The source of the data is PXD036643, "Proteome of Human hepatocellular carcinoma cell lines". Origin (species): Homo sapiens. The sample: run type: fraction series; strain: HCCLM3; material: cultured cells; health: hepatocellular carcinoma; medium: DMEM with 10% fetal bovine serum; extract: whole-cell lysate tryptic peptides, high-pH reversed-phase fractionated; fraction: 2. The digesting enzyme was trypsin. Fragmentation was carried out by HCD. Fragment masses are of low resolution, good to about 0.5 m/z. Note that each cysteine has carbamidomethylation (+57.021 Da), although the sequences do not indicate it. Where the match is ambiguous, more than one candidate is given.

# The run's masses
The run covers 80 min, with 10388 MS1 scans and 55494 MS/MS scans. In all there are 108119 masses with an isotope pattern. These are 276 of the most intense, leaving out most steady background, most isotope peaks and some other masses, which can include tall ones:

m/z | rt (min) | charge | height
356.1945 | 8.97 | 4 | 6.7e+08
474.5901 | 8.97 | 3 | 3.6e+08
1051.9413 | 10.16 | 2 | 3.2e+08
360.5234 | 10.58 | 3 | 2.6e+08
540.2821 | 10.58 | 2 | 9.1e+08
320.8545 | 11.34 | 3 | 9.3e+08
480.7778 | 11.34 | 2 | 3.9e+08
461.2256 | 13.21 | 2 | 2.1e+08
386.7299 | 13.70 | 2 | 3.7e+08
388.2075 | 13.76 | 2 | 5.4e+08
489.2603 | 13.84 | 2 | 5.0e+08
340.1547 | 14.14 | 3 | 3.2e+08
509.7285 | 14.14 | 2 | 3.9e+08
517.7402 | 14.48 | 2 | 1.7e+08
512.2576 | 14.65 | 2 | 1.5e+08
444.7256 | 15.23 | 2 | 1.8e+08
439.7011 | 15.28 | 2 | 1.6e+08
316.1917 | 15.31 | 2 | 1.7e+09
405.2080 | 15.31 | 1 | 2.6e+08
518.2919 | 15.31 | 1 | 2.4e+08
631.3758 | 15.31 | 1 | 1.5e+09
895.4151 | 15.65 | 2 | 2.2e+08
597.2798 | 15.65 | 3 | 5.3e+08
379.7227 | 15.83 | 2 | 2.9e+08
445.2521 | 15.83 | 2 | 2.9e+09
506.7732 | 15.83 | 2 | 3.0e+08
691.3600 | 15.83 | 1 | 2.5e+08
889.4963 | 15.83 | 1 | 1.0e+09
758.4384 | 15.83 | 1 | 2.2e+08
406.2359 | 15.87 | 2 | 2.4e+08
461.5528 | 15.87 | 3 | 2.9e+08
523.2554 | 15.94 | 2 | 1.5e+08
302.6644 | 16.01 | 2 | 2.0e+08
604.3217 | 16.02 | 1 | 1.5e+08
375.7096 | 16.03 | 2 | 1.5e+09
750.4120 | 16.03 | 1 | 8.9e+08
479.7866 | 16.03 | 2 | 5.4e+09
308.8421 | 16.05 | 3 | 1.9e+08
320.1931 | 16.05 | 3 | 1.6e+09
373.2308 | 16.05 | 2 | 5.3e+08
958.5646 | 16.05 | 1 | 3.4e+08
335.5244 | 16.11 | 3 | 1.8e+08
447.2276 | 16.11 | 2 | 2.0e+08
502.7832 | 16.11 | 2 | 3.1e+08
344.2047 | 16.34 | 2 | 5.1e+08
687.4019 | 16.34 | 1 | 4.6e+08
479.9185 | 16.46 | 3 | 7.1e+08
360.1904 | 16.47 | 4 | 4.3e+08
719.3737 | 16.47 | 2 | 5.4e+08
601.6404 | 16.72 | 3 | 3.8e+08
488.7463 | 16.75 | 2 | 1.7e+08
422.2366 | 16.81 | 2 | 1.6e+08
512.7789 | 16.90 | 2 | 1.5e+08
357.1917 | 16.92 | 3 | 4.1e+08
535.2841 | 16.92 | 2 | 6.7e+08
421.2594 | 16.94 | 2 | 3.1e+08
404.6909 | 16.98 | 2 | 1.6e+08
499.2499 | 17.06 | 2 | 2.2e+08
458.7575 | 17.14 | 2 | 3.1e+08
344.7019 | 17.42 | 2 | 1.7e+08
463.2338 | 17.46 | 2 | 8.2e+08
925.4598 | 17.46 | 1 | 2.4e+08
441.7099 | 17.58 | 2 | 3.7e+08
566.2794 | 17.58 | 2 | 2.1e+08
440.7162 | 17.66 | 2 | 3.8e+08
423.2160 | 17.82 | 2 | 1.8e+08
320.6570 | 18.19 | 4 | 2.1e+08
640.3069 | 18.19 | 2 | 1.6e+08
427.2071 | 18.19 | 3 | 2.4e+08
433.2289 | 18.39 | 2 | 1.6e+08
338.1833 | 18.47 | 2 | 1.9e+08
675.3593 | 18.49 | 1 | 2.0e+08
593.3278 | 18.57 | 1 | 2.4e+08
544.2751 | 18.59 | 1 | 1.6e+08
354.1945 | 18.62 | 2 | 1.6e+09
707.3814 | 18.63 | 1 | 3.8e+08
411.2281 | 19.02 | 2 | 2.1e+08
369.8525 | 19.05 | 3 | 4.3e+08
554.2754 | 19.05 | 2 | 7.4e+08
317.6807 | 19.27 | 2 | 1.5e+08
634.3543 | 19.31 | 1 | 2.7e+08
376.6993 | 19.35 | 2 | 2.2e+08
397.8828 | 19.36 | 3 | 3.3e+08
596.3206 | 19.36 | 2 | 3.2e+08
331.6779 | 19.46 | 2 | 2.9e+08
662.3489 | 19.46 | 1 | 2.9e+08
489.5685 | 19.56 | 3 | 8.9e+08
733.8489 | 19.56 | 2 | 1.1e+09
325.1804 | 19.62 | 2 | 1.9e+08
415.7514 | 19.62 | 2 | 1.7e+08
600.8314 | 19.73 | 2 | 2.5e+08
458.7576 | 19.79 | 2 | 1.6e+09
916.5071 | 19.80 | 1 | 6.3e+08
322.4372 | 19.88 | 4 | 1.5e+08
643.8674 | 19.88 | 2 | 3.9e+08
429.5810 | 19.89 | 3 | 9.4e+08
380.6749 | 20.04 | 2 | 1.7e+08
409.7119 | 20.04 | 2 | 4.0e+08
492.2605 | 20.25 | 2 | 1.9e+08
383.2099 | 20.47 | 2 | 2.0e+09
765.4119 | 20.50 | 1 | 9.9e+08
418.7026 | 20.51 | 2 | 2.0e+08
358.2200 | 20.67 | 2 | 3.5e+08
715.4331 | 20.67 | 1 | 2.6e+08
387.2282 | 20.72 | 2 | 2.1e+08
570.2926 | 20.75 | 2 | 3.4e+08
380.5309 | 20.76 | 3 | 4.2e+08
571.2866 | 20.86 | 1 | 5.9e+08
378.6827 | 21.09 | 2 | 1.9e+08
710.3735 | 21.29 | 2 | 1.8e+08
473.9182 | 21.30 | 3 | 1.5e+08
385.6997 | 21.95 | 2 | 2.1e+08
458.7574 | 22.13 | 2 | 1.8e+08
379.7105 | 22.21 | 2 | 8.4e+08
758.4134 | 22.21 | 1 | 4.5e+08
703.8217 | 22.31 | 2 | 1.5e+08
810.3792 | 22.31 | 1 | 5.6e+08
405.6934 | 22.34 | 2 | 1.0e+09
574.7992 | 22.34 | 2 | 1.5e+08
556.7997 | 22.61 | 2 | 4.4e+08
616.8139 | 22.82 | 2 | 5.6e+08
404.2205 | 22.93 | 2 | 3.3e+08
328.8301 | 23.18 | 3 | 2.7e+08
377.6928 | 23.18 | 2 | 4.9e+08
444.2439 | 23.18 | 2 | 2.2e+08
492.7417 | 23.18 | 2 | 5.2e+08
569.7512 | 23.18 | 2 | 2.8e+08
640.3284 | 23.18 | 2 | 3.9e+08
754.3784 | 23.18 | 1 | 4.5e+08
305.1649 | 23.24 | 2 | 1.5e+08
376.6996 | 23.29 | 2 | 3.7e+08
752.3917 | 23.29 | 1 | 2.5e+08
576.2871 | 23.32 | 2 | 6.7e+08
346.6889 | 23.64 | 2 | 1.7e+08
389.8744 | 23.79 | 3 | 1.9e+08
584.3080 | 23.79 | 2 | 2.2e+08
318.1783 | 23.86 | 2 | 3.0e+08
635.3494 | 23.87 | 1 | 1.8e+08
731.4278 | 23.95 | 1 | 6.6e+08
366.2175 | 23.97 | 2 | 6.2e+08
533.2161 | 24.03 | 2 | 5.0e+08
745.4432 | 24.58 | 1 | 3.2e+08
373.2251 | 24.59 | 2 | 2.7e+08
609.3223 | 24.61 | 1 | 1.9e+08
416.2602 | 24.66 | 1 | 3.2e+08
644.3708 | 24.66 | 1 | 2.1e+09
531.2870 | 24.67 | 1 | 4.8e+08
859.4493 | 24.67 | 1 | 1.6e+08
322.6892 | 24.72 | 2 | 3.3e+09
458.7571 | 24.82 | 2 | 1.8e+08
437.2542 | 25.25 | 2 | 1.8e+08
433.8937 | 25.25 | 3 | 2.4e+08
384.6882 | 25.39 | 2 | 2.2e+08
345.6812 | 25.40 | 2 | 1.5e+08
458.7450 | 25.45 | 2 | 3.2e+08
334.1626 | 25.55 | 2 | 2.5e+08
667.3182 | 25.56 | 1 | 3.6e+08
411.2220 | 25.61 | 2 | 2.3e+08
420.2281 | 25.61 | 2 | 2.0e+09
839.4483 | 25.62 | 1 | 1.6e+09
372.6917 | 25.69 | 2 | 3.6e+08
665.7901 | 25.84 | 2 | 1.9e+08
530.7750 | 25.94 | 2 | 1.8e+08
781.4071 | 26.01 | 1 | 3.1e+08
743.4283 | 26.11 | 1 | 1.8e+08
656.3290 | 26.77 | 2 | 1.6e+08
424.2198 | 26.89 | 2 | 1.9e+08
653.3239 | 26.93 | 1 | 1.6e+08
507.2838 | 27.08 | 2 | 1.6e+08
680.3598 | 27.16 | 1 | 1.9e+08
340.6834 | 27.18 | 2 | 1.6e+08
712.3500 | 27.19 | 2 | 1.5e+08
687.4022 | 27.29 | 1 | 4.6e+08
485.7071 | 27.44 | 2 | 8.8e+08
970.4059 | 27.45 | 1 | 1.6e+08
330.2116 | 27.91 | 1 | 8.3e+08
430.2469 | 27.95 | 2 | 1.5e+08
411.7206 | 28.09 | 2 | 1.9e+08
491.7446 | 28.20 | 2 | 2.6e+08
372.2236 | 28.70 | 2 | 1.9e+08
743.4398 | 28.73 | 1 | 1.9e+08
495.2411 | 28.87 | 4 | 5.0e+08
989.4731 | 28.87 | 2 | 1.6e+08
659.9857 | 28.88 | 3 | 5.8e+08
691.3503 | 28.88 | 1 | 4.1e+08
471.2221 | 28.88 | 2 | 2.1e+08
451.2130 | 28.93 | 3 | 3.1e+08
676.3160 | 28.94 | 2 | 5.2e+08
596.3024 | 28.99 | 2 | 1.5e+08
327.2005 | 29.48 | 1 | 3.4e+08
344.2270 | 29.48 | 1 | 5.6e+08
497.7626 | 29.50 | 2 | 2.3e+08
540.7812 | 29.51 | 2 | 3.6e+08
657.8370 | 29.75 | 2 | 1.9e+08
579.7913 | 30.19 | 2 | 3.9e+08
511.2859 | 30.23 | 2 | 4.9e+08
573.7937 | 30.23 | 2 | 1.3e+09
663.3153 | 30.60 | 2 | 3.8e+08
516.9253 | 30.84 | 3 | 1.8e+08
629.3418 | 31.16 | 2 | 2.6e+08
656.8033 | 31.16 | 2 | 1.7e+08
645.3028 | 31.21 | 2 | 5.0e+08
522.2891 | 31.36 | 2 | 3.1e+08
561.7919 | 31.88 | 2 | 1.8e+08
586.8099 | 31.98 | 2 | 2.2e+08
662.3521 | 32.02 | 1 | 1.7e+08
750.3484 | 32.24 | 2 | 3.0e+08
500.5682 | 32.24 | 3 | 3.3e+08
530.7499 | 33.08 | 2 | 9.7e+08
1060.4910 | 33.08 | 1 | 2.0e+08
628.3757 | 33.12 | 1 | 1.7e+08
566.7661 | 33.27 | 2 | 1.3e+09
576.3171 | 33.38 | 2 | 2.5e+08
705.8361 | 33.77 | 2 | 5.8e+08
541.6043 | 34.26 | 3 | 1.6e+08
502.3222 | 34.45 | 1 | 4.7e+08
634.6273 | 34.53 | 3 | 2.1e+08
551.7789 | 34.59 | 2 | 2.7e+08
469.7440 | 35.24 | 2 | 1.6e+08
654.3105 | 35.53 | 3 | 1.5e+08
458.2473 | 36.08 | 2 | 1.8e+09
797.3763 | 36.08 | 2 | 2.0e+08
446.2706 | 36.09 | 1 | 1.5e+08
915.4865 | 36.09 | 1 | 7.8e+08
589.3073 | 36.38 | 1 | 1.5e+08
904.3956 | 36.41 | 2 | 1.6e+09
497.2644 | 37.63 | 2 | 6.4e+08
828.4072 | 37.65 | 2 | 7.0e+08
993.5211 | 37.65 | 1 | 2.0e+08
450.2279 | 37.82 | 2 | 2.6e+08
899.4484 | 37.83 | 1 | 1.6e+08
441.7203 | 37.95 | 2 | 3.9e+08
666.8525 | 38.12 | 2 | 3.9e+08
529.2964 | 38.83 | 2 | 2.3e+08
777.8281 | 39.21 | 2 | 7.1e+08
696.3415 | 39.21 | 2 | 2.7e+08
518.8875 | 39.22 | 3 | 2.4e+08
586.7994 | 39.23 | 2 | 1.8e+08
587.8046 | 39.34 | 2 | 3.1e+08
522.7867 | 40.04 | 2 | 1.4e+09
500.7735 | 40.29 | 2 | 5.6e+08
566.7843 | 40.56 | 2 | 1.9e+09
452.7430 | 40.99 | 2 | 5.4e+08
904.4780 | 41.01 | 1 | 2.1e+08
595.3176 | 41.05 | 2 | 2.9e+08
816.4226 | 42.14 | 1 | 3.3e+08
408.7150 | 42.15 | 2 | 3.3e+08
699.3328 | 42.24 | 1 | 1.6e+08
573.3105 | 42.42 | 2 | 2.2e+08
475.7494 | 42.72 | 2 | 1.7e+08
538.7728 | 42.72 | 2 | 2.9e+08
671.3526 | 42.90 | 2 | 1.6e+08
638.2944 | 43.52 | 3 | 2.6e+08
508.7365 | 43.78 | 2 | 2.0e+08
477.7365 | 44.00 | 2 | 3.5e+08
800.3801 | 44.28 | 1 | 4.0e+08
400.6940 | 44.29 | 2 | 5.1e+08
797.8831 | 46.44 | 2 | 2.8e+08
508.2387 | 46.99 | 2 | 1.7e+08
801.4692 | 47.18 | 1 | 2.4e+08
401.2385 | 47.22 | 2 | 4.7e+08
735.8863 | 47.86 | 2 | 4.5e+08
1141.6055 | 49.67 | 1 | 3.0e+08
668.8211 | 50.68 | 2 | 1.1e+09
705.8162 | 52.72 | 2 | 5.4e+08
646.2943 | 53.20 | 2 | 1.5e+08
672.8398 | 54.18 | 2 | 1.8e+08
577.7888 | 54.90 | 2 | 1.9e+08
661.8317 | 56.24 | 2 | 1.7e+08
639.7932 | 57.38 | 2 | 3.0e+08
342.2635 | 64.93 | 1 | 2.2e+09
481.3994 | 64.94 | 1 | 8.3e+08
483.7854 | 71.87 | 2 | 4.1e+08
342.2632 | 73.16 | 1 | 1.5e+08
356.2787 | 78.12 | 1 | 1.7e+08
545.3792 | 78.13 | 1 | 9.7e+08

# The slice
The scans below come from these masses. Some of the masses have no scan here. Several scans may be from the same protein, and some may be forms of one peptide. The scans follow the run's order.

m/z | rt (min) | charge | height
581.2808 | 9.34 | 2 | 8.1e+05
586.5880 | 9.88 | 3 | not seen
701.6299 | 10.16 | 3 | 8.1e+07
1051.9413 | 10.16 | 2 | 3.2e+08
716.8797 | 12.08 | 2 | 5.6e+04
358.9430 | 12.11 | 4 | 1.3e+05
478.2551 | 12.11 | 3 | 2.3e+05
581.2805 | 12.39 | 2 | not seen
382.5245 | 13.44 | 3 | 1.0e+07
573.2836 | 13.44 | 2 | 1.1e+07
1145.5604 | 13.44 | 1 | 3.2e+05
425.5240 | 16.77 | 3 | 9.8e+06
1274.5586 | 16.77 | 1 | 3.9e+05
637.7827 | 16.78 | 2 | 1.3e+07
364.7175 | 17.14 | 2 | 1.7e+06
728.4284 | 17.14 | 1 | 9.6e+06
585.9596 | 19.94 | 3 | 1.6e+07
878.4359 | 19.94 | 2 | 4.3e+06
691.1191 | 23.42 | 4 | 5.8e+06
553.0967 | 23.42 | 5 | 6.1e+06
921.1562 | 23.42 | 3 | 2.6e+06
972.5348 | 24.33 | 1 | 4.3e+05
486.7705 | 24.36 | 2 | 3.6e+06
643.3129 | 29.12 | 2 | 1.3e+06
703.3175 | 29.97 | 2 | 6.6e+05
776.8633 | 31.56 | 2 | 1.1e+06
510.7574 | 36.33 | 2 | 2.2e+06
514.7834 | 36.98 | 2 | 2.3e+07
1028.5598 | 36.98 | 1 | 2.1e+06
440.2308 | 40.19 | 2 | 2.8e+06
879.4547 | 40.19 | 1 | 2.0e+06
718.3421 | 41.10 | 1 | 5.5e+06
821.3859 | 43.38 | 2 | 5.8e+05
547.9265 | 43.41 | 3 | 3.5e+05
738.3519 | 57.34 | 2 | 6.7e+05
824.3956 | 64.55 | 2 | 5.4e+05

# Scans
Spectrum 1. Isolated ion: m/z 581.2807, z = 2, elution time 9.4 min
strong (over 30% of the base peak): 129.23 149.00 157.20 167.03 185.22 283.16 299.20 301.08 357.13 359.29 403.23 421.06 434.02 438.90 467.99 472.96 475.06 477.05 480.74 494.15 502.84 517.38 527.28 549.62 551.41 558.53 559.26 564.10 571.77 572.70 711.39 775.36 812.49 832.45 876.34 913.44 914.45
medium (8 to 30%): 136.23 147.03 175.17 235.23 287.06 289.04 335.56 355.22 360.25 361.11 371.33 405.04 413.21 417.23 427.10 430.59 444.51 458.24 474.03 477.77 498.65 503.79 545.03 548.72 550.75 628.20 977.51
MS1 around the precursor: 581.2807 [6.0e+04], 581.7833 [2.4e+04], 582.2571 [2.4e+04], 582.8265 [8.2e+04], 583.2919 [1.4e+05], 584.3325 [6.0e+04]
Peptide matches: {"LATTM[Oxidation]TNHEK": "near certain"}
From: Broad substrate specificity ATP-binding cassette transporter ABCG2 (ABCG2, Q9UNQ0)
Ion assignments: 572.70: parent-H2O(2+) | 157.20: a2 | 185.22: b2 | 438.90: y7(2+) | 167.03: b2-H2O | 775.36: y6 | 527.28: y4 | 876.34: y7 | 413.21: y3 | 147.03: y1 | 977.51: y8 | 628.20: y5

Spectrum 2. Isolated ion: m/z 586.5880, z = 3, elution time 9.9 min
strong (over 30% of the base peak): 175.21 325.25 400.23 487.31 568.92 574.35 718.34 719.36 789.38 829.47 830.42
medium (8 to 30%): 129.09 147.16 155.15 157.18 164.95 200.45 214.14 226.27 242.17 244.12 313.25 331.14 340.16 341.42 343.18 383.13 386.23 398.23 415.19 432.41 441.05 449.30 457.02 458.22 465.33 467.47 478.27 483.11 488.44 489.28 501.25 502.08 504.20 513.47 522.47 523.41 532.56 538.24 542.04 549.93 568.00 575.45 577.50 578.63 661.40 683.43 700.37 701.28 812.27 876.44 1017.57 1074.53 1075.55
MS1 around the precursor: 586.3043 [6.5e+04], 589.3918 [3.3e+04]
Peptide matches: {"SSSSGSGSGSTSAGSSSPGAR": "near certain"}
From: Aspartyl/asparaginyl beta-hydroxylase (ASPH, Q12797)
Ion assignments: 718.34: y8 | 400.23: y4 | 574.35: y6 | 789.38: y9 | 175.21: y1 | 487.31: y5 | 719.36: y8 isotope | 661.40: y7 | 147.16: a2 | 876.44: y10 | 244.12: b3-H2O or y5(2+) | 489.28: y11(2+) | 331.14: b4-H2O or y7(2+) | 700.37: y8-H2O | 488.44: y5 isotope | 157.18: y1-H2O or b2-H2O | 575.45: y6 isotope

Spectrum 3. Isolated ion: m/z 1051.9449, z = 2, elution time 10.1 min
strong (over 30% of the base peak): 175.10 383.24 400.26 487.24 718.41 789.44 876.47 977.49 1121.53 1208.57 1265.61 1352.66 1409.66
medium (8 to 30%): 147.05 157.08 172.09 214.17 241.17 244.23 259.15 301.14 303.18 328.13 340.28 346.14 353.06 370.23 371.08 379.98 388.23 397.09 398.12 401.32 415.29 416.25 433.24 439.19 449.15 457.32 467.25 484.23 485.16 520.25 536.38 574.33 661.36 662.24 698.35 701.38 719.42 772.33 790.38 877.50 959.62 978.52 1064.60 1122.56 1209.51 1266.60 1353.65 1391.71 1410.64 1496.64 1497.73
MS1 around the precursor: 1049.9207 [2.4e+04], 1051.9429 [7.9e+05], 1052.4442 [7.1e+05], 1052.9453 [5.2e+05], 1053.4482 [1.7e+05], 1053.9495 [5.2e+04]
Against scan 2, this peptide measures about 345.13 Da heavier. Recurring here: that scan's y4, y5, y6, y7, y8, y9 and y10.
Peptide matches: {"SSGNSSSSGSGSGSTSAGSSSPGAR": "near certain"}
From: Aspartyl/asparaginyl beta-hydroxylase (ASPH, Q12797)
Ion assignments: 400.26: y4 | 1265.61: y15 | 718.41: y8 | 1121.53: y13 | 1409.66: y17 | 876.47: y10 | 175.10: y1 or b2 | 1208.57: y14 | 977.49: y11 | 383.24: y4-NH3 | 789.44: y9 | 487.24: y5 | 1352.66: y16 | 1266.60: y15 isotope | 574.33: y6 | 1064.60: y12 | 1410.64: y17 isotope | 1122.56: y13 isotope | 661.36: y7 | 877.50: y10 isotope | 214.17: b3-H2O | 346.14: b4 | 433.24: b5 | 719.42: y8 isotope | 415.29: b5-H2O | 1353.65: y16 isotope | 1496.64: y18 | 978.52: y11 isotope | 157.08: b2-H2O | 520.25: b6 | 401.32: y4 isotope | 328.13: b4-H2O | 147.05: a2 | 701.38: y8-NH3 | 772.33: y9-NH3 | 790.38: y9 isotope | 662.24: y7 isotope | 1497.73: y18 isotope | 303.18: y3

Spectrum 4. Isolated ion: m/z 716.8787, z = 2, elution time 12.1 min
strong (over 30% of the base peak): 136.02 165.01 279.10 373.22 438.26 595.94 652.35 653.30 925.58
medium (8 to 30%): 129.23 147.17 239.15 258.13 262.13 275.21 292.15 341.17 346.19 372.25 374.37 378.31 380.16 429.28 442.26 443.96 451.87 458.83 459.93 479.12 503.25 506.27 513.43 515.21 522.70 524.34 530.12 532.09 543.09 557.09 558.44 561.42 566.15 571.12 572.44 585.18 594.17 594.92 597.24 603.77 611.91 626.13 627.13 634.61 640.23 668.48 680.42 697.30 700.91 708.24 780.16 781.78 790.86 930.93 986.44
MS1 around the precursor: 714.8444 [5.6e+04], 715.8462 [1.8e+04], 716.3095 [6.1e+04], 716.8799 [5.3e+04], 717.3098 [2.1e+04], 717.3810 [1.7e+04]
Peptide matches: {"ELHKVEGHIQDK": "near certain"}
From: Oxysterol-binding protein-related protein 2 (OSBPL2, Q9H1P3)
Ion assignments: 652.35: y11(2+) | 373.22: y3-NH3 | 595.94: y10(2+) | 925.58: y8 | 640.23: y5 | 372.25: y3-H2O | 129.23: y1-H2O | 380.16: b3 | 262.13: y2 | 503.25: y4 | 697.30: y6 | 147.17: y1

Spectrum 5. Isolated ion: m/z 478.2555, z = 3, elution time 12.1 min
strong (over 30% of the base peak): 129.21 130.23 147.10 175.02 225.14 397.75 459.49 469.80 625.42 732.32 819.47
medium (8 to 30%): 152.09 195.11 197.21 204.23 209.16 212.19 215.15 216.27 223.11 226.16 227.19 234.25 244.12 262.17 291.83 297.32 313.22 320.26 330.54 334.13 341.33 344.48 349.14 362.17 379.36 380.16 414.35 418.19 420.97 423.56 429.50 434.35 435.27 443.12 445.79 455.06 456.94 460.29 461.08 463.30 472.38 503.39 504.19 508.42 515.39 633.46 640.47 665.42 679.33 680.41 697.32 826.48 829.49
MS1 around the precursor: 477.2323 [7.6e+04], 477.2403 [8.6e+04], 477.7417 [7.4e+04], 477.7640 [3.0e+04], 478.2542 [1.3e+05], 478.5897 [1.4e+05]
Same neutral mass as scan 4, in a different charge state and at about the same time. The peaks in common include that scan's y1, y2, y4, y5 and y6.
Peptide matches: {"ELHKVEGHIQDK": "near certain"}
From: Oxysterol-binding protein-related protein 2 (OSBPL2, Q9H1P3)
Ion assignments: 129.21: y1-H2O | 225.14: b2-H2O | 147.10: y1 | 215.15: a2 | 472.38: parent-H2O(3+) | 262.17: y2 | 826.48: y7 | 503.39: y4 | 697.32: y6 | 640.47: y5 | 463.30: y8(2+) | 244.12: y2-H2O | 362.17: b3-H2O | 508.42: b4

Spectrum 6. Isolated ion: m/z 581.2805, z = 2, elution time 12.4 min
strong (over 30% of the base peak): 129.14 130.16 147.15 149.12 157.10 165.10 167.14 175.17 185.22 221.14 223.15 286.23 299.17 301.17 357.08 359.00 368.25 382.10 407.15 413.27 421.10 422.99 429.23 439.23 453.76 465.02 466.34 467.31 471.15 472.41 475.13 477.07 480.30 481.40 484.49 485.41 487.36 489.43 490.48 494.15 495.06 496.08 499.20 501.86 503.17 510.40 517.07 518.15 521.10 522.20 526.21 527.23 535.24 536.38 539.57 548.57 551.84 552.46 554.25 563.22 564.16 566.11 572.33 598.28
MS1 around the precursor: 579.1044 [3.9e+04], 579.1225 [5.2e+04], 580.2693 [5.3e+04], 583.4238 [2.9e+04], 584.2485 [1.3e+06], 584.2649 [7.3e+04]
Same precursor as scan 1, but 3 min later. The peaks in common include that scan's b2, y1, y3 and y4.
Peptide matches: {"LATTM[Oxidation]TNHEK": "very likely"}
From: Broad substrate specificity ATP-binding cassette transporter ABCG2 (ABCG2, Q9UNQ0)
Ion assignments: 572.33: parent-H2O(2+) | 157.10: a2 | 185.22: b2 | 413.27: y3 | 527.23: y4 | 147.15: y1 | 286.23: b3

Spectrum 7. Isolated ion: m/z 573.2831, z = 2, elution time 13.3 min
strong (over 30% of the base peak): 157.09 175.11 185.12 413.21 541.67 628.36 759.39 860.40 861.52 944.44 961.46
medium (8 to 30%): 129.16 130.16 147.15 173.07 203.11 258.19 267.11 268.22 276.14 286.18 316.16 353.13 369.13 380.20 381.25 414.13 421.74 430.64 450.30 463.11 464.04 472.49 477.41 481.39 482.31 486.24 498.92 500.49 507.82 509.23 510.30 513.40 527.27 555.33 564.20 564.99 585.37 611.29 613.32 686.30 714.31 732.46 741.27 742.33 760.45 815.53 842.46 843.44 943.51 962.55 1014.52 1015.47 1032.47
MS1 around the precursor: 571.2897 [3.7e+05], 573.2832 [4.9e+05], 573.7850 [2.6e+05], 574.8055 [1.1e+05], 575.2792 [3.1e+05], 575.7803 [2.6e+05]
Relative to scan 6, the neutral mass is about 15.99 Da lighter. The peaks in common include scan 6's b2, b3, y1, y3 and y4.
Peptide matches: {"LATTMTNHEK": "near certain"}
From: Broad substrate specificity ATP-binding cassette transporter ABCG2 (ABCG2, Q9UNQ0)
Ion assignments: 157.09: a2 | 185.12: b2 | 961.46: y8 | 759.39: y6 | 860.40: y7 | 628.36: y5 | 413.21: y3 | 944.44: y8-NH3 | 861.52: y7 isotope | 1032.47: y9 | 962.55: y8 isotope | 527.27: y4 | 760.45: y6 isotope | 564.20: parent-H2O(2+) | 1014.52: y9-H2O | 842.46: a8 or y7-H2O | 286.18: b3 | 481.39: y8(2+) | 147.15: y1 | 611.29: y5-NH3 | 742.33: y6-NH3 | 258.19: a3 or y2-H2O | 129.16: y1-H2O | 414.13: y3 isotope | 369.13: b4-H2O | 509.23: y4-H2O | 380.20: y6(2+) | 276.14: y2

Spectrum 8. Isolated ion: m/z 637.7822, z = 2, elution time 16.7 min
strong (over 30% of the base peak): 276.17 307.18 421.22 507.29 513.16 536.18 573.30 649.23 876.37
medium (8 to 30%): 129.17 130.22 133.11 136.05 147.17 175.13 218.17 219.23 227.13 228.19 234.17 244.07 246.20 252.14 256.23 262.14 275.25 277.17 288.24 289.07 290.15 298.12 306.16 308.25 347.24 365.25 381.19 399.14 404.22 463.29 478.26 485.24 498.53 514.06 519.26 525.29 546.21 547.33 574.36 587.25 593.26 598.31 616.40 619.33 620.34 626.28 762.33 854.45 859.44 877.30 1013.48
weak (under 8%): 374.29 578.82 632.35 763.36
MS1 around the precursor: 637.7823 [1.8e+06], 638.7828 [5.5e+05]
Peptide matches: {"TCHNIIDNCK": "near certain"}
From: Isoform 1 of Cytosolic 5'-nucleotidase 3A (NT5C3A, Q9H0P0-1) (or a close relative)
Ion assignments: 307.18: y2 | 876.37: y7 | 421.22: y3 | 536.18: y4 | 507.29: y8(2+) | 513.16: b4 | 649.23: y5 | 626.28: b5 | 399.14: b3 | 129.17: y1-H2O | 762.33: y6 | 147.17: y1 | 1013.48: y8 | 290.15: y2-NH3 | 262.14: b2 | 859.44: y7-NH3 | 598.31: a5 | 854.45: b7 | 587.25: y9(2+) | 234.17: a2 | 514.06: b4 isotope | 244.07: b2-H2O | 381.19: b3-H2O | 877.30: y7 isotope | 632.35: y5-NH3 | 763.36: y6 isotope

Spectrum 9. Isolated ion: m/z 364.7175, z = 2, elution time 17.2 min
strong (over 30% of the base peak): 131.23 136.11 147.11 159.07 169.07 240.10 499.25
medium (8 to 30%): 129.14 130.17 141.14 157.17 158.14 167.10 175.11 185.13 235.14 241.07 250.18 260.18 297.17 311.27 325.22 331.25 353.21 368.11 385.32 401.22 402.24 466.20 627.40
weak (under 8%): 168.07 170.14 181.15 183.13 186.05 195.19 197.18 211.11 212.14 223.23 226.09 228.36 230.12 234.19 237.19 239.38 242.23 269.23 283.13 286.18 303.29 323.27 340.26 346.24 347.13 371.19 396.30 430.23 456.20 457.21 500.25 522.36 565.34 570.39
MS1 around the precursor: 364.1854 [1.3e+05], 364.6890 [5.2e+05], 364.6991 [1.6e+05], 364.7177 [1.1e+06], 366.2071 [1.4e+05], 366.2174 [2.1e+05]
Peptide matches: {"TGAPAAIK": "near certain"}
From: Macrophage-capping protein (CAPG, P40121)
Ion assignments: 159.07: b2 | 499.25: y5 | 147.11: y1 | 129.14: y1-H2O | 402.24: y4 | 260.18: y2 | 331.25: y3 | 141.14: b2-H2O | 250.18: y5(2+) | 627.40: y7 | 212.14: b3-H2O | 500.25: y5 isotope | 570.39: y6 | 230.12: b3

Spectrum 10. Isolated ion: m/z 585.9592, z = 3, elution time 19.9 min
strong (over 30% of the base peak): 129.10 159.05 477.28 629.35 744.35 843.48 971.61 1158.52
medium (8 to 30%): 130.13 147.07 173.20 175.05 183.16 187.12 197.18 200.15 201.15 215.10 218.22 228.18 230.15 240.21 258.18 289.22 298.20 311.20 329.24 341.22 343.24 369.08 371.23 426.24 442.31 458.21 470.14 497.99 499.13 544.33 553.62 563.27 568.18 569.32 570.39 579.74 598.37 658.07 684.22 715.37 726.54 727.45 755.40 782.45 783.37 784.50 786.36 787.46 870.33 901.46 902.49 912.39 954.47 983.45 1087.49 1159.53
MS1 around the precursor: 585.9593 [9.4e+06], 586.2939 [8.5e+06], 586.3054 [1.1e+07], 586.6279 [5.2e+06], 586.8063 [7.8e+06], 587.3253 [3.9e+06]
Peptide matches: {"KVLTGVAGEDAECHAAK": "near certain"}
From: Importin-7 (IPO7, O95373)
Ion assignments: 129.10: y1-H2O | 629.35: y12(2+) | 1158.52: y11 | 786.36: y7 | 901.46: y8 | 598.37: b6 | 1087.49: y10 | 426.24: y4 | 715.37: y6 | 1159.53: y11 isotope | 544.33: y10(2+) | 147.07: y1 | 442.31: b4 | 726.54: b8 | 200.15: a2 or y2-H2O | 570.39: a6 | 289.22: y3 | 579.74: y11(2+) | 902.49: y8 isotope | 228.18: b2 | 341.22: b3 | 787.46: y7 isotope | 218.22: y2 | 658.07: y13(2+)

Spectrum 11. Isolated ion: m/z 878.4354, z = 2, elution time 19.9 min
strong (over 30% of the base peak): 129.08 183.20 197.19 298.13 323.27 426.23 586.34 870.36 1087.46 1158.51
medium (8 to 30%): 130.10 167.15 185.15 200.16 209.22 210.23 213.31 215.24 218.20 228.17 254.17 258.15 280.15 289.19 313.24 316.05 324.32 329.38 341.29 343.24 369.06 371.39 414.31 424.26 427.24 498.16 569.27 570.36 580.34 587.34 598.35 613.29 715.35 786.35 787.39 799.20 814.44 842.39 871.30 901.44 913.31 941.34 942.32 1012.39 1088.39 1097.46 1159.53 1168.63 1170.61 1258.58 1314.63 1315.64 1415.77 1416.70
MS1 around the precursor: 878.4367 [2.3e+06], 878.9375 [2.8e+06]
The same neutral mass as scan 10, in a different charge state and at about the same time. The peaks in common include that scan's y2, y3, y4, y6, y7, y8, y10 and y11.
Peptide matches: {"KVLTGVAGEDAECHAAK": "near certain"}
From: Importin-7 (IPO7, O95373)
Ion assignments: 129.08: y1-H2O | 1158.51: y11 | 586.34: y5 | 426.23: y4 | 870.36: parent-NH3(2+) | 1087.46: y10 | 323.27: b3-H2O | 1159.53: y11 isotope | 786.35: y7 | 200.16: a2 or y2-H2O | 228.17: b2 | 570.36: a6 | 1314.63: y13 | 289.19: y3 | 341.29: b3 | 715.35: y6 | 1088.39: y10 isotope | 901.44: y8 | 787.39: y7 isotope | 1315.64: y13 isotope | 1415.77: y14 | 569.27: y5-NH3 | 598.35: b6 | 1416.70: y14 isotope | 313.24: a3 | 1012.39: y9-H2O | 814.44: y16(2+) | 424.26: b4-H2O | 587.34: y5 isotope | 414.31: a4 | 1170.61: b12 | 218.20: y2

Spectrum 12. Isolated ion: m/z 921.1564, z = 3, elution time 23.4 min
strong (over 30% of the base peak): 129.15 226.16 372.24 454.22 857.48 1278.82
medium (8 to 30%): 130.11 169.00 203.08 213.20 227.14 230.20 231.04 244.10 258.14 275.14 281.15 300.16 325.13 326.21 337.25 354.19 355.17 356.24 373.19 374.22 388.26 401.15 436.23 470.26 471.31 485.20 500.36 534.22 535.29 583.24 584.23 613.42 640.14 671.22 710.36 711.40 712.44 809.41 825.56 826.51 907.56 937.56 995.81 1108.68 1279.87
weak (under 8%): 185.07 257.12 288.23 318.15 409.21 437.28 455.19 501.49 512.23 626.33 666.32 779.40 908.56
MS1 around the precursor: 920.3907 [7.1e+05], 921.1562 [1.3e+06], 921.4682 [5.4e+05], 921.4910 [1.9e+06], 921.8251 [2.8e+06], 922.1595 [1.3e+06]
Peptide matches: {"DDSTKPKPEEEVKPVKEPDIKPQK": "very likely"}
From: BRO1 domain-containing protein BROX (BROX, Q5VW32)
Ion assignments: 129.15: y1-H2O | 372.24: y3 | 1278.82: y11 | 825.56: y7 | 231.04: b2 | 300.16: b3-H2O | 401.15: b4-H2O | 275.14: y2 | 500.36: y4 | 613.42: y5 | 1279.87: y11 isotope | 355.17: y3-NH3 | 711.40: y6-NH3 | 354.19: y3-H2O | 826.51: y7 isotope | 995.81: y17(2+) | 258.14: y2-NH3 | 203.08: a2 | 640.14: y11(2+) | 318.15: b3 | 626.33: b6-H2O | 257.12: y2-H2O

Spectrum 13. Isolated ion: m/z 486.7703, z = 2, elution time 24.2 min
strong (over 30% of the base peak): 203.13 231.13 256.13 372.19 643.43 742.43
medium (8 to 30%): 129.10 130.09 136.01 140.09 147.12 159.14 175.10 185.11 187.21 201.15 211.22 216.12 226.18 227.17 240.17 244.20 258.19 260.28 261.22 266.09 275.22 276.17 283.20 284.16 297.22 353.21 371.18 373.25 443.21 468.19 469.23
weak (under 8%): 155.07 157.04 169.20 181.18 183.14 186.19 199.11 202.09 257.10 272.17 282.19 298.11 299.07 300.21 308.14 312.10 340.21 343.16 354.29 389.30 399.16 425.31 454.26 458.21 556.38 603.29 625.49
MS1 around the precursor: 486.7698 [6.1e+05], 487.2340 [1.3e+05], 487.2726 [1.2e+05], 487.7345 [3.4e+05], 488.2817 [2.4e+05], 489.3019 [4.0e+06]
Peptide matches: {"ETAPTTPKK": "near certain"}
From: Proteoglycan 4 (PRG4, Q92954)
Ion assignments: 372.19: y3 | 203.13: a2 | 231.13: b2 | 742.43: y7 | 129.10: y1-H2O | 147.12: y1 | 284.16: b3-H2O | 373.25: y3 isotope | 258.19: y2-NH3 | 275.22: y2 | 556.38: y5-H2O | 399.16: b4

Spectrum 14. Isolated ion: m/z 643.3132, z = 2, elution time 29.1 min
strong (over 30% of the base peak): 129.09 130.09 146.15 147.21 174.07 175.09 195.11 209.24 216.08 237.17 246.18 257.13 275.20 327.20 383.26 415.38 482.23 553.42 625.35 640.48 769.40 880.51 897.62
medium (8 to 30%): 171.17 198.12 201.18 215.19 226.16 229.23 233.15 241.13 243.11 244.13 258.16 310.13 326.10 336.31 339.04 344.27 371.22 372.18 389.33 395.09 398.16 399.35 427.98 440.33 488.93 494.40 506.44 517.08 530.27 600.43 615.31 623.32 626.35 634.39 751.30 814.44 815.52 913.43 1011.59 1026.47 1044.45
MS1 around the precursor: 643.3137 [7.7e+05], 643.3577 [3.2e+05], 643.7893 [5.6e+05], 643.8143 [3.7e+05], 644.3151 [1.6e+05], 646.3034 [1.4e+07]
Peptide matches: {"[Acetyl]-MTNQESAVHVK": "near certain"}
From: Isoform 1 of Cytosolic 5'-nucleotidase 3A (NT5C3A, Q9H0P0-1)
Ion assignments: 383.26: y3 | 769.40: y7 | 640.48: y6 | 129.09: y1-H2O | 147.21: y1 | 246.18: y2 | 146.15: a1 | 482.23: y4 | 174.07: b1 | 553.42: y5 | 257.13: b2-H2O | 275.20: b2 | 897.62: y8 | 389.33: b3 | 371.22: b3-H2O | 1011.59: y9 | 634.39: parent-H2O(2+) | 506.44: y9(2+) | 517.08: b4 | 229.23: y2-NH3

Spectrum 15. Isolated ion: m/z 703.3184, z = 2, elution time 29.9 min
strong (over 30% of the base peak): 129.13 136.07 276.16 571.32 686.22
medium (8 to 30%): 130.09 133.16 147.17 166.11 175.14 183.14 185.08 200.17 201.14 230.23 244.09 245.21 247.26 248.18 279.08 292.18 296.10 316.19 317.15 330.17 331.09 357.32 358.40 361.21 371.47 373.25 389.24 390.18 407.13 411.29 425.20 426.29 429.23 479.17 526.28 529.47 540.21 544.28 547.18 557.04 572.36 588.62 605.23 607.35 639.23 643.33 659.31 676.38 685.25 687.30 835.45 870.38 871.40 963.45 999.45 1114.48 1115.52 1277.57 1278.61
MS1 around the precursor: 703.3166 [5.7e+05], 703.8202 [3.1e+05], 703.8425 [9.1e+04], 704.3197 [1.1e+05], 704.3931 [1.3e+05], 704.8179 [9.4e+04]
Peptide matches: {"KYDEAIDCYTK": "near certain"}
From: RNA polymerase II-associated protein 3 (RPAP3, Q9H6T3)
Ion assignments: 129.13: y1-H2O | 136.07: immonium Y | 686.22: y5 | 571.32: y4 | 248.18: y2 | 1114.48: y9 | 147.17: y1 | 411.29: y3 | 835.45: b7 | 607.35: b5 | 1115.52: y9 isotope | 870.38: y7 | 389.24: b3-H2O | 407.13: b3 | 687.30: y5 isotope | 999.45: y8 | 1277.57: y10 | 230.23: y2-H2O | 572.36: y4 isotope | 292.18: b2 | 871.40: y7 isotope

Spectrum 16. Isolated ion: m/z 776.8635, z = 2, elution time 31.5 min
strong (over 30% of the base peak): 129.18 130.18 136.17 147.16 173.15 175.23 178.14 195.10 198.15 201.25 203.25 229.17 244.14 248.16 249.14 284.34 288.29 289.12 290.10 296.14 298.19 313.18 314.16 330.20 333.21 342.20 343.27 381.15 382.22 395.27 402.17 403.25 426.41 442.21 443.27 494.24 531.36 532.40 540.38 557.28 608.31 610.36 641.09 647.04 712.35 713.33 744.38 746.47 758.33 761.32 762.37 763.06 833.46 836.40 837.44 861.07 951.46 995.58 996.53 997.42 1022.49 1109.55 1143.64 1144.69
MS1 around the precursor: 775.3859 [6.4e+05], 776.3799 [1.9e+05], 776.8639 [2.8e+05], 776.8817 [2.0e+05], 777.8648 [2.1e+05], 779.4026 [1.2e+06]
Peptide matches: {"LSDQSANNN[Deamidated]NVFTK": "toss-up", "LSDQSAN[Deamidated]NNNVFTK": "long shot", "LSDQSANN[Deamidated]NNVFTK": "long shot", "LSDQSANNNN[Deamidated]VFTK": "long shot"}
Same sequence; the site is what is uncertain.
From: Tax1-binding protein 1 (TAX1BP1, Q86VP1)
Ion assignments, taking the likeliest candidate: 395.27: y3 | 201.25: b2 | 147.16: y1 | 248.16: y2 | 951.46: y8 | 298.19: b3-H2O | 1109.55: y10 | 173.15: a2 | 494.24: y4 | 1022.49: y9 | 608.31: y5 | 531.36: b5 | 837.44: y7

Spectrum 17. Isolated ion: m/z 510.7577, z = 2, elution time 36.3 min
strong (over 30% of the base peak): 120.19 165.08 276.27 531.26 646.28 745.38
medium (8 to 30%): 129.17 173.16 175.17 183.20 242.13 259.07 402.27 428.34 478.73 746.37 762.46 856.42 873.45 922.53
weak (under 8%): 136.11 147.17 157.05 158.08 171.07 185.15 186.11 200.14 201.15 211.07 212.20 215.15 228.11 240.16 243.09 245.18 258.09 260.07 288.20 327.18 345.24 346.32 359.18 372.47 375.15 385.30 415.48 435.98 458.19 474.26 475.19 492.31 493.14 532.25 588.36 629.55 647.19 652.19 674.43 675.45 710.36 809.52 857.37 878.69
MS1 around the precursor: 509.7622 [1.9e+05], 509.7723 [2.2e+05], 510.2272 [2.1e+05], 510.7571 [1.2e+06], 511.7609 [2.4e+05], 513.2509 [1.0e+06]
Peptide matches: {"FQVDENIR": "near certain"}
From: KICSTOR complex protein ITFG2 (ITFG2, Q969R8)
Ion assignments: 745.38: y6 | 646.28: y5 | 531.26: y4 | 276.27: b2 | 175.17: y1 | 856.42: y7-NH3 | 259.07: b2-NH3 | 428.34: y7-H2O(2+) | 402.27: y3 | 873.45: y7 | 746.37: y6 isotope | 258.09: b2-H2O | 158.08: y1-NH3 | 385.30: y3-NH3 | 532.25: y4 isotope | 288.20: y2 | 647.19: y5 isotope | 857.37: y7-NH3 isotope | 375.15: b3

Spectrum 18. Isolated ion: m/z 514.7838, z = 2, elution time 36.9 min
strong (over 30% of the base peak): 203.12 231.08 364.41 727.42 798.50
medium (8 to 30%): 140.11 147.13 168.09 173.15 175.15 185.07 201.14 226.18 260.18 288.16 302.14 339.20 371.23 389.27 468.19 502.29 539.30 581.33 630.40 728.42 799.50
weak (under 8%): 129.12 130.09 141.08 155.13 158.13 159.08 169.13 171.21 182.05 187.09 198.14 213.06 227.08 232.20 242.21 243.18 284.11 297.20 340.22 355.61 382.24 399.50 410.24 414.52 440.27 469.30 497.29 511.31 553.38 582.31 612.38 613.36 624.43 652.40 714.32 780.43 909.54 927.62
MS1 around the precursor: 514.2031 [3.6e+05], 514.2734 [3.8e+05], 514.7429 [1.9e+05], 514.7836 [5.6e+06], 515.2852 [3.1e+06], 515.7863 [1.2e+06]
Peptide matches: {"TEAPQLELK": "near certain"}
From: BRO1 domain-containing protein BROX (BROX, Q5VW32)
Ion assignments: 231.08: b2 | 203.12: a2 | 727.42: y6 | 798.50: y7 | 364.41: y6(2+) | 502.29: y4 | 260.18: y2 | 630.40: y5 | 371.23: y3-H2O or a4 | 728.42: y6 isotope | 302.14: b3 | 799.50: y7 isotope | 147.13: y1 | 389.27: y3 | 129.12: y1-H2O | 613.36: y5-NH3 | 284.11: b3-H2O | 927.62: y8 | 213.06: b2-H2O | 780.43: y7-H2O | 242.21: y2-H2O | 909.54: y8-H2O

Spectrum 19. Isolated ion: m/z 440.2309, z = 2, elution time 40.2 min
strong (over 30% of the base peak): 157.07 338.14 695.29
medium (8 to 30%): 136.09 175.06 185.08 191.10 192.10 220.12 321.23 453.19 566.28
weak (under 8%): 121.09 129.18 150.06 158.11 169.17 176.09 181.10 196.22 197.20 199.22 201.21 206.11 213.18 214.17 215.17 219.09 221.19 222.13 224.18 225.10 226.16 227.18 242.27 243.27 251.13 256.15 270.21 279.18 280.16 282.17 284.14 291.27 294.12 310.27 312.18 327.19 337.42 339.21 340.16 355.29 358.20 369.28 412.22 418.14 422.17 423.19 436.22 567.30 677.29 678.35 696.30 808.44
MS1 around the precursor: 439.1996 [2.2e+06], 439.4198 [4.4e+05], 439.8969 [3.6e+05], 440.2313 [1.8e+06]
Peptide matches: {"LAIEDYR": "near certain"}
From: Kazrin (KAZN, Q674X7)
Ion assignments: 338.14: y2 | 157.07: a2 or y1-H2O | 695.29: y5 | 185.08: b2 | 175.06: y1 | 453.19: y3 | 136.09: immonium Y | 696.30: y5 isotope | 436.22: y3-NH3 | 270.21: a3

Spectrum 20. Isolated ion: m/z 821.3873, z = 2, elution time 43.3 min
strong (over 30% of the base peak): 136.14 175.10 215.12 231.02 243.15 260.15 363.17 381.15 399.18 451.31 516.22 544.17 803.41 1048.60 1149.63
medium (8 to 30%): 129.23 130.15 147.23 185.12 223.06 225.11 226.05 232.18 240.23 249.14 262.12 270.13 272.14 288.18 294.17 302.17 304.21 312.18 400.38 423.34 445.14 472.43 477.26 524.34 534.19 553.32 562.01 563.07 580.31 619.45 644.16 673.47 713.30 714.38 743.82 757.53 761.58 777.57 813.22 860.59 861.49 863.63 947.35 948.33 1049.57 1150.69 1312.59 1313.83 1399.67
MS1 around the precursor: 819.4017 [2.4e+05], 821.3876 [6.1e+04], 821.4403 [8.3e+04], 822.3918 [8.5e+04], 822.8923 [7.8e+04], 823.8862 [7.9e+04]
Peptide matches: {"EISYTTSFCHQLR": "near certain"}
From: Broad substrate specificity ATP-binding cassette transporter ABCG2 (ABCG2, Q9UNQ0)
Ion assignments: 215.12: a2 | 136.14: immonium Y | 175.10: y1 | 1149.63: y9 | 1048.60: y8 | 243.15: b2 | 947.35: y7 | 713.30: y5 | 553.32: y4 | 312.18: b3-H2O | 1049.57: y8 isotope | 288.18: y2 | 1399.67: y11 | 225.11: b2-H2O | 813.22: parent-NH3(2+) | 948.33: y7 isotope | 1150.69: y9 isotope | 860.59: y6 | 1312.59: y10 | 270.13: y2-H2O | 302.17: a3

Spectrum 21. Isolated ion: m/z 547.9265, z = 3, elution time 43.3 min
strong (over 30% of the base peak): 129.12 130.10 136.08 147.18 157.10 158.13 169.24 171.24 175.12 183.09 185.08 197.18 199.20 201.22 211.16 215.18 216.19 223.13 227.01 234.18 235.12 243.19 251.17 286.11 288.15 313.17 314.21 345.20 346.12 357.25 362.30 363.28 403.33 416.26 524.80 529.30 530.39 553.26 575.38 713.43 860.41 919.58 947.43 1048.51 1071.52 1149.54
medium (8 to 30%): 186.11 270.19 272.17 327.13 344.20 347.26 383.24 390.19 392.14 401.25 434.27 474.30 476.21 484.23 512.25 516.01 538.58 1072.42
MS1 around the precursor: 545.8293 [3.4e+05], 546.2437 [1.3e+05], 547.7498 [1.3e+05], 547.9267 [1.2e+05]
The same neutral mass as scan 20, at another charge and at about the same time. The peaks in common include that scan's y1, y2, y4, y5, y6, y7, y8 and y9.
Peptide matches: {"EISYTTSFCHQLR": "near certain"}
From: Broad substrate specificity ATP-binding cassette transporter ABCG2 (ABCG2, Q9UNQ0)
Ion assignments: 136.08: immonium Y | 175.12: y1 | 215.18: a2 | 947.43: y7 | 157.10: y1-H2O | 860.41: y6 | 575.38: y9(2+) | 553.26: y4 | 713.43: y5 | 1048.51: y8 | 243.19: b2 | 416.26: y3 | 1149.54: y9 | 524.80: y8(2+) | 288.15: y2 | 270.19: y2-H2O | 516.01: y8-H2O(2+) | 474.30: y7(2+) | 392.14: b7(2+)

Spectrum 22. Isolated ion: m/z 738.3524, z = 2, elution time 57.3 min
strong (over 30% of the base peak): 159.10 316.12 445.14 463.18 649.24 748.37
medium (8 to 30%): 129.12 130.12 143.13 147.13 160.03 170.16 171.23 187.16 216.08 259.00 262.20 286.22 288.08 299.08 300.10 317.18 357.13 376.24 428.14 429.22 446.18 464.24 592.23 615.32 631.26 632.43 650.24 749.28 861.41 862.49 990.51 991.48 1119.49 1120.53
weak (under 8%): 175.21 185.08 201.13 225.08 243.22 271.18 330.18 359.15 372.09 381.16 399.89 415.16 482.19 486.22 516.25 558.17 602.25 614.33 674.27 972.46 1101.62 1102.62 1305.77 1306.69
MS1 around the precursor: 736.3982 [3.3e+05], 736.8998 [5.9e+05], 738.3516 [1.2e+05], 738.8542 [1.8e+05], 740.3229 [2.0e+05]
Peptide matches: {"AVWEEIVGESNDK": "near certain"}
From: Nucleoporin SEH1 (SEH1L, Q96EE3)
Ion assignments: 159.10: immonium W | 649.24: y6 | 463.18: y4 | 748.37: y7 | 316.12: y6-H2O(2+) | 445.14: y4-H2O | 650.24: y6 isotope | 143.13: a2 | 861.41: y8 | 990.51: y9 | 376.24: y3 | 749.28: y7 isotope | 615.32: b5 | 1119.49: y10 | 991.48: y9 isotope | 262.20: y2 | 357.13: b3 | 592.23: y5 | 147.13: y1 | 129.12: y1-H2O | 464.24: y4 isotope | 862.49: y8 isotope | 631.26: y6-H2O | 1101.62: y10-H2O | 359.15: y3-NH3 | 486.22: b4 | 972.46: y9-H2O

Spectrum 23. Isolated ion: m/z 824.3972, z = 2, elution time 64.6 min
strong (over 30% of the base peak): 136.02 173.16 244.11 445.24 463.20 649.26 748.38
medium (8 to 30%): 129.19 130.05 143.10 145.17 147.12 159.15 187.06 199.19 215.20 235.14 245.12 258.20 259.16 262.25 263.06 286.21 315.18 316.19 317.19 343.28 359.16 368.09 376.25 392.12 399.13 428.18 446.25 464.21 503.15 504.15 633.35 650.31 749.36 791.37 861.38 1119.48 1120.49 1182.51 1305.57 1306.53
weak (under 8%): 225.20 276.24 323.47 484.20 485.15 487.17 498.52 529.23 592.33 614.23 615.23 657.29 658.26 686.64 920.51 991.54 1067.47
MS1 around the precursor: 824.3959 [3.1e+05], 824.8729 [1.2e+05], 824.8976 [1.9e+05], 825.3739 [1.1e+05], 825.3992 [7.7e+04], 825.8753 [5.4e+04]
Compared with scan 22, the neutral mass is about 172.09 Da heavier. Shared peaks include scan 22's y2, y3, y4, y5, y6, y7, y8 and y10. Moved by the same mass: scan 22's b3 to 529.23 (b5 here), b4 to 658.26 (b6 here).
Peptide matches: {"TAAVWEEIVGESNDK": "near certain"}
From: Nucleoporin SEH1 (SEH1L, Q96EE3)
Ion assignments: 244.11: b3 | 173.16: b2 | 649.26: y6 | 748.38: y7 | 463.20: y4 | 445.24: y4-H2O | 159.15: immonium W | 145.17: a2 | 650.31: y6 isotope | 861.38: y8 | 1119.48: y10 | 343.28: b4 | 1305.57: y11 | 147.12: y1 | 376.25: y3 | 1120.49: y10 isotope | 262.25: y2 | 749.36: y7 isotope | 315.18: a4 | 359.16: y3-NH3 | 464.21: y4 isotope | 658.26: b6 | 592.33: y5 | 529.23: b5

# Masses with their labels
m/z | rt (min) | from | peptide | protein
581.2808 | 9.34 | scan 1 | LATTM[Oxidation]TNHEK | ABCG2
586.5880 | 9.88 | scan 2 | SSSSGSGSGSTSAGSSSPGAR | ASPH
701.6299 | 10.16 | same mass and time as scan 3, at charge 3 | SSGNSSSSGSGSGSTSAGSSSPGAR | ASPH
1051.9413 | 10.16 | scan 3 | SSGNSSSSGSGSGSTSAGSSSPGAR | ASPH
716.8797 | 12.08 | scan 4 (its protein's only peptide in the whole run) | ELHKVEGHIQDK | OSBPL2 (rests on one peptide)
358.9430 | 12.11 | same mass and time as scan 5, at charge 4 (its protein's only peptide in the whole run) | ELHKVEGHIQDK | OSBPL2 (rests on one peptide)
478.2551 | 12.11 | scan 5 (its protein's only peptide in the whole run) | ELHKVEGHIQDK | OSBPL2 (rests on one peptide)
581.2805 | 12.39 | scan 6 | LATTM[Oxidation]TNHEK | ABCG2
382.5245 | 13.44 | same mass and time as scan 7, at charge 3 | LATTMTNHEK | ABCG2
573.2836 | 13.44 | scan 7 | LATTMTNHEK | ABCG2
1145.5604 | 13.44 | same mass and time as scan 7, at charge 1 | LATTMTNHEK | ABCG2
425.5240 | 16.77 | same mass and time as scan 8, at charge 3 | TCHNIIDNCK | NT5C3A (or a close relative)
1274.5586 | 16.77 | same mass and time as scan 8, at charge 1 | TCHNIIDNCK | NT5C3A (or a close relative)
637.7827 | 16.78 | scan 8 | TCHNIIDNCK | NT5C3A (or a close relative)
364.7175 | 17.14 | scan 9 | TGAPAAIK | CAPG
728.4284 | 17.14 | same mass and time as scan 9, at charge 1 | TGAPAAIK | CAPG
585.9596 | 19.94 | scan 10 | KVLTGVAGEDAECHAAK | IPO7
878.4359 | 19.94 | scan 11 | KVLTGVAGEDAECHAAK | IPO7
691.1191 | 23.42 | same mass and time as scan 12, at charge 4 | DDSTKPKPEEEVKPVKEPDIKPQK | BROX
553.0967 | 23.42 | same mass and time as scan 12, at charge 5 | DDSTKPKPEEEVKPVKEPDIKPQK | BROX
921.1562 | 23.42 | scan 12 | DDSTKPKPEEEVKPVKEPDIKPQK | BROX
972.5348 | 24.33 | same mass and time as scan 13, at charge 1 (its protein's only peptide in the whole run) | ETAPTTPKK | PRG4 (rests on one peptide)
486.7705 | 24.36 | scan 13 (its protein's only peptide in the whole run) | ETAPTTPKK | PRG4 (rests on one peptide)
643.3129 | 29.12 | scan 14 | [Acetyl]-MTNQESAVHVK | NT5C3A
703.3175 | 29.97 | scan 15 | KYDEAIDCYTK | RPAP3
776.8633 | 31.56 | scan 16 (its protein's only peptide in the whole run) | LSDQSANNN[Deamidated]NVFTK (site uncertain) | TAX1BP1 (rests on one peptide)
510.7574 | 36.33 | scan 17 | FQVDENIR | ITFG2
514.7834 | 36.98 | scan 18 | TEAPQLELK | BROX
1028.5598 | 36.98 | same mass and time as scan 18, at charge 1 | TEAPQLELK | BROX
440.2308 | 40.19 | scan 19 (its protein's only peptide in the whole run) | LAIEDYR | KAZN (rests on one peptide)
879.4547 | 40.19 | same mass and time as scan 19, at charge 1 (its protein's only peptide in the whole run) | LAIEDYR | KAZN (rests on one peptide)
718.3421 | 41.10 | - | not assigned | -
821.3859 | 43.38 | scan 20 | EISYTTSFCHQLR | ABCG2
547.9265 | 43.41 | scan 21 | EISYTTSFCHQLR | ABCG2
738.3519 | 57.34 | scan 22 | AVWEEIVGESNDK | SEH1L
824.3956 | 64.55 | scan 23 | TAAVWEEIVGESNDK | SEH1L

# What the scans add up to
- Scans 1, 6, 7, 20 and 21: 2 peptides of Broad substrate specificity ATP-binding cassette transporter ABCG2 (ABCG2, Q9UNQ0). These scans cover residues 148-157 and 366-378 of its 655 residues.
- Scans 2 and 3: 2 peptides of Aspartyl/asparaginyl beta-hydroxylase (ASPH, Q12797). These scans cover residues 9-33 of its 758 residues.
- Scans 8 and 14: 2 peptides of Isoform 1 of Cytosolic 5'-nucleotidase 3A (NT5C3A, Q9H0P0-1). These scans cover residues 1-11 and 66-75 of its 297 residues. 1 of the peptides could also come from a close relative.
- Scans 12 and 18: 2 peptides of BRO1 domain-containing protein BROX (BROX, Q5VW32). These scans cover residues 337-345 and 381-404 of its 411 residues.
- Scans 22 and 23: 2 peptides of Nucleoporin SEH1 (SEH1L, Q96EE3). These scans cover residues 82-96 of its 360 residues.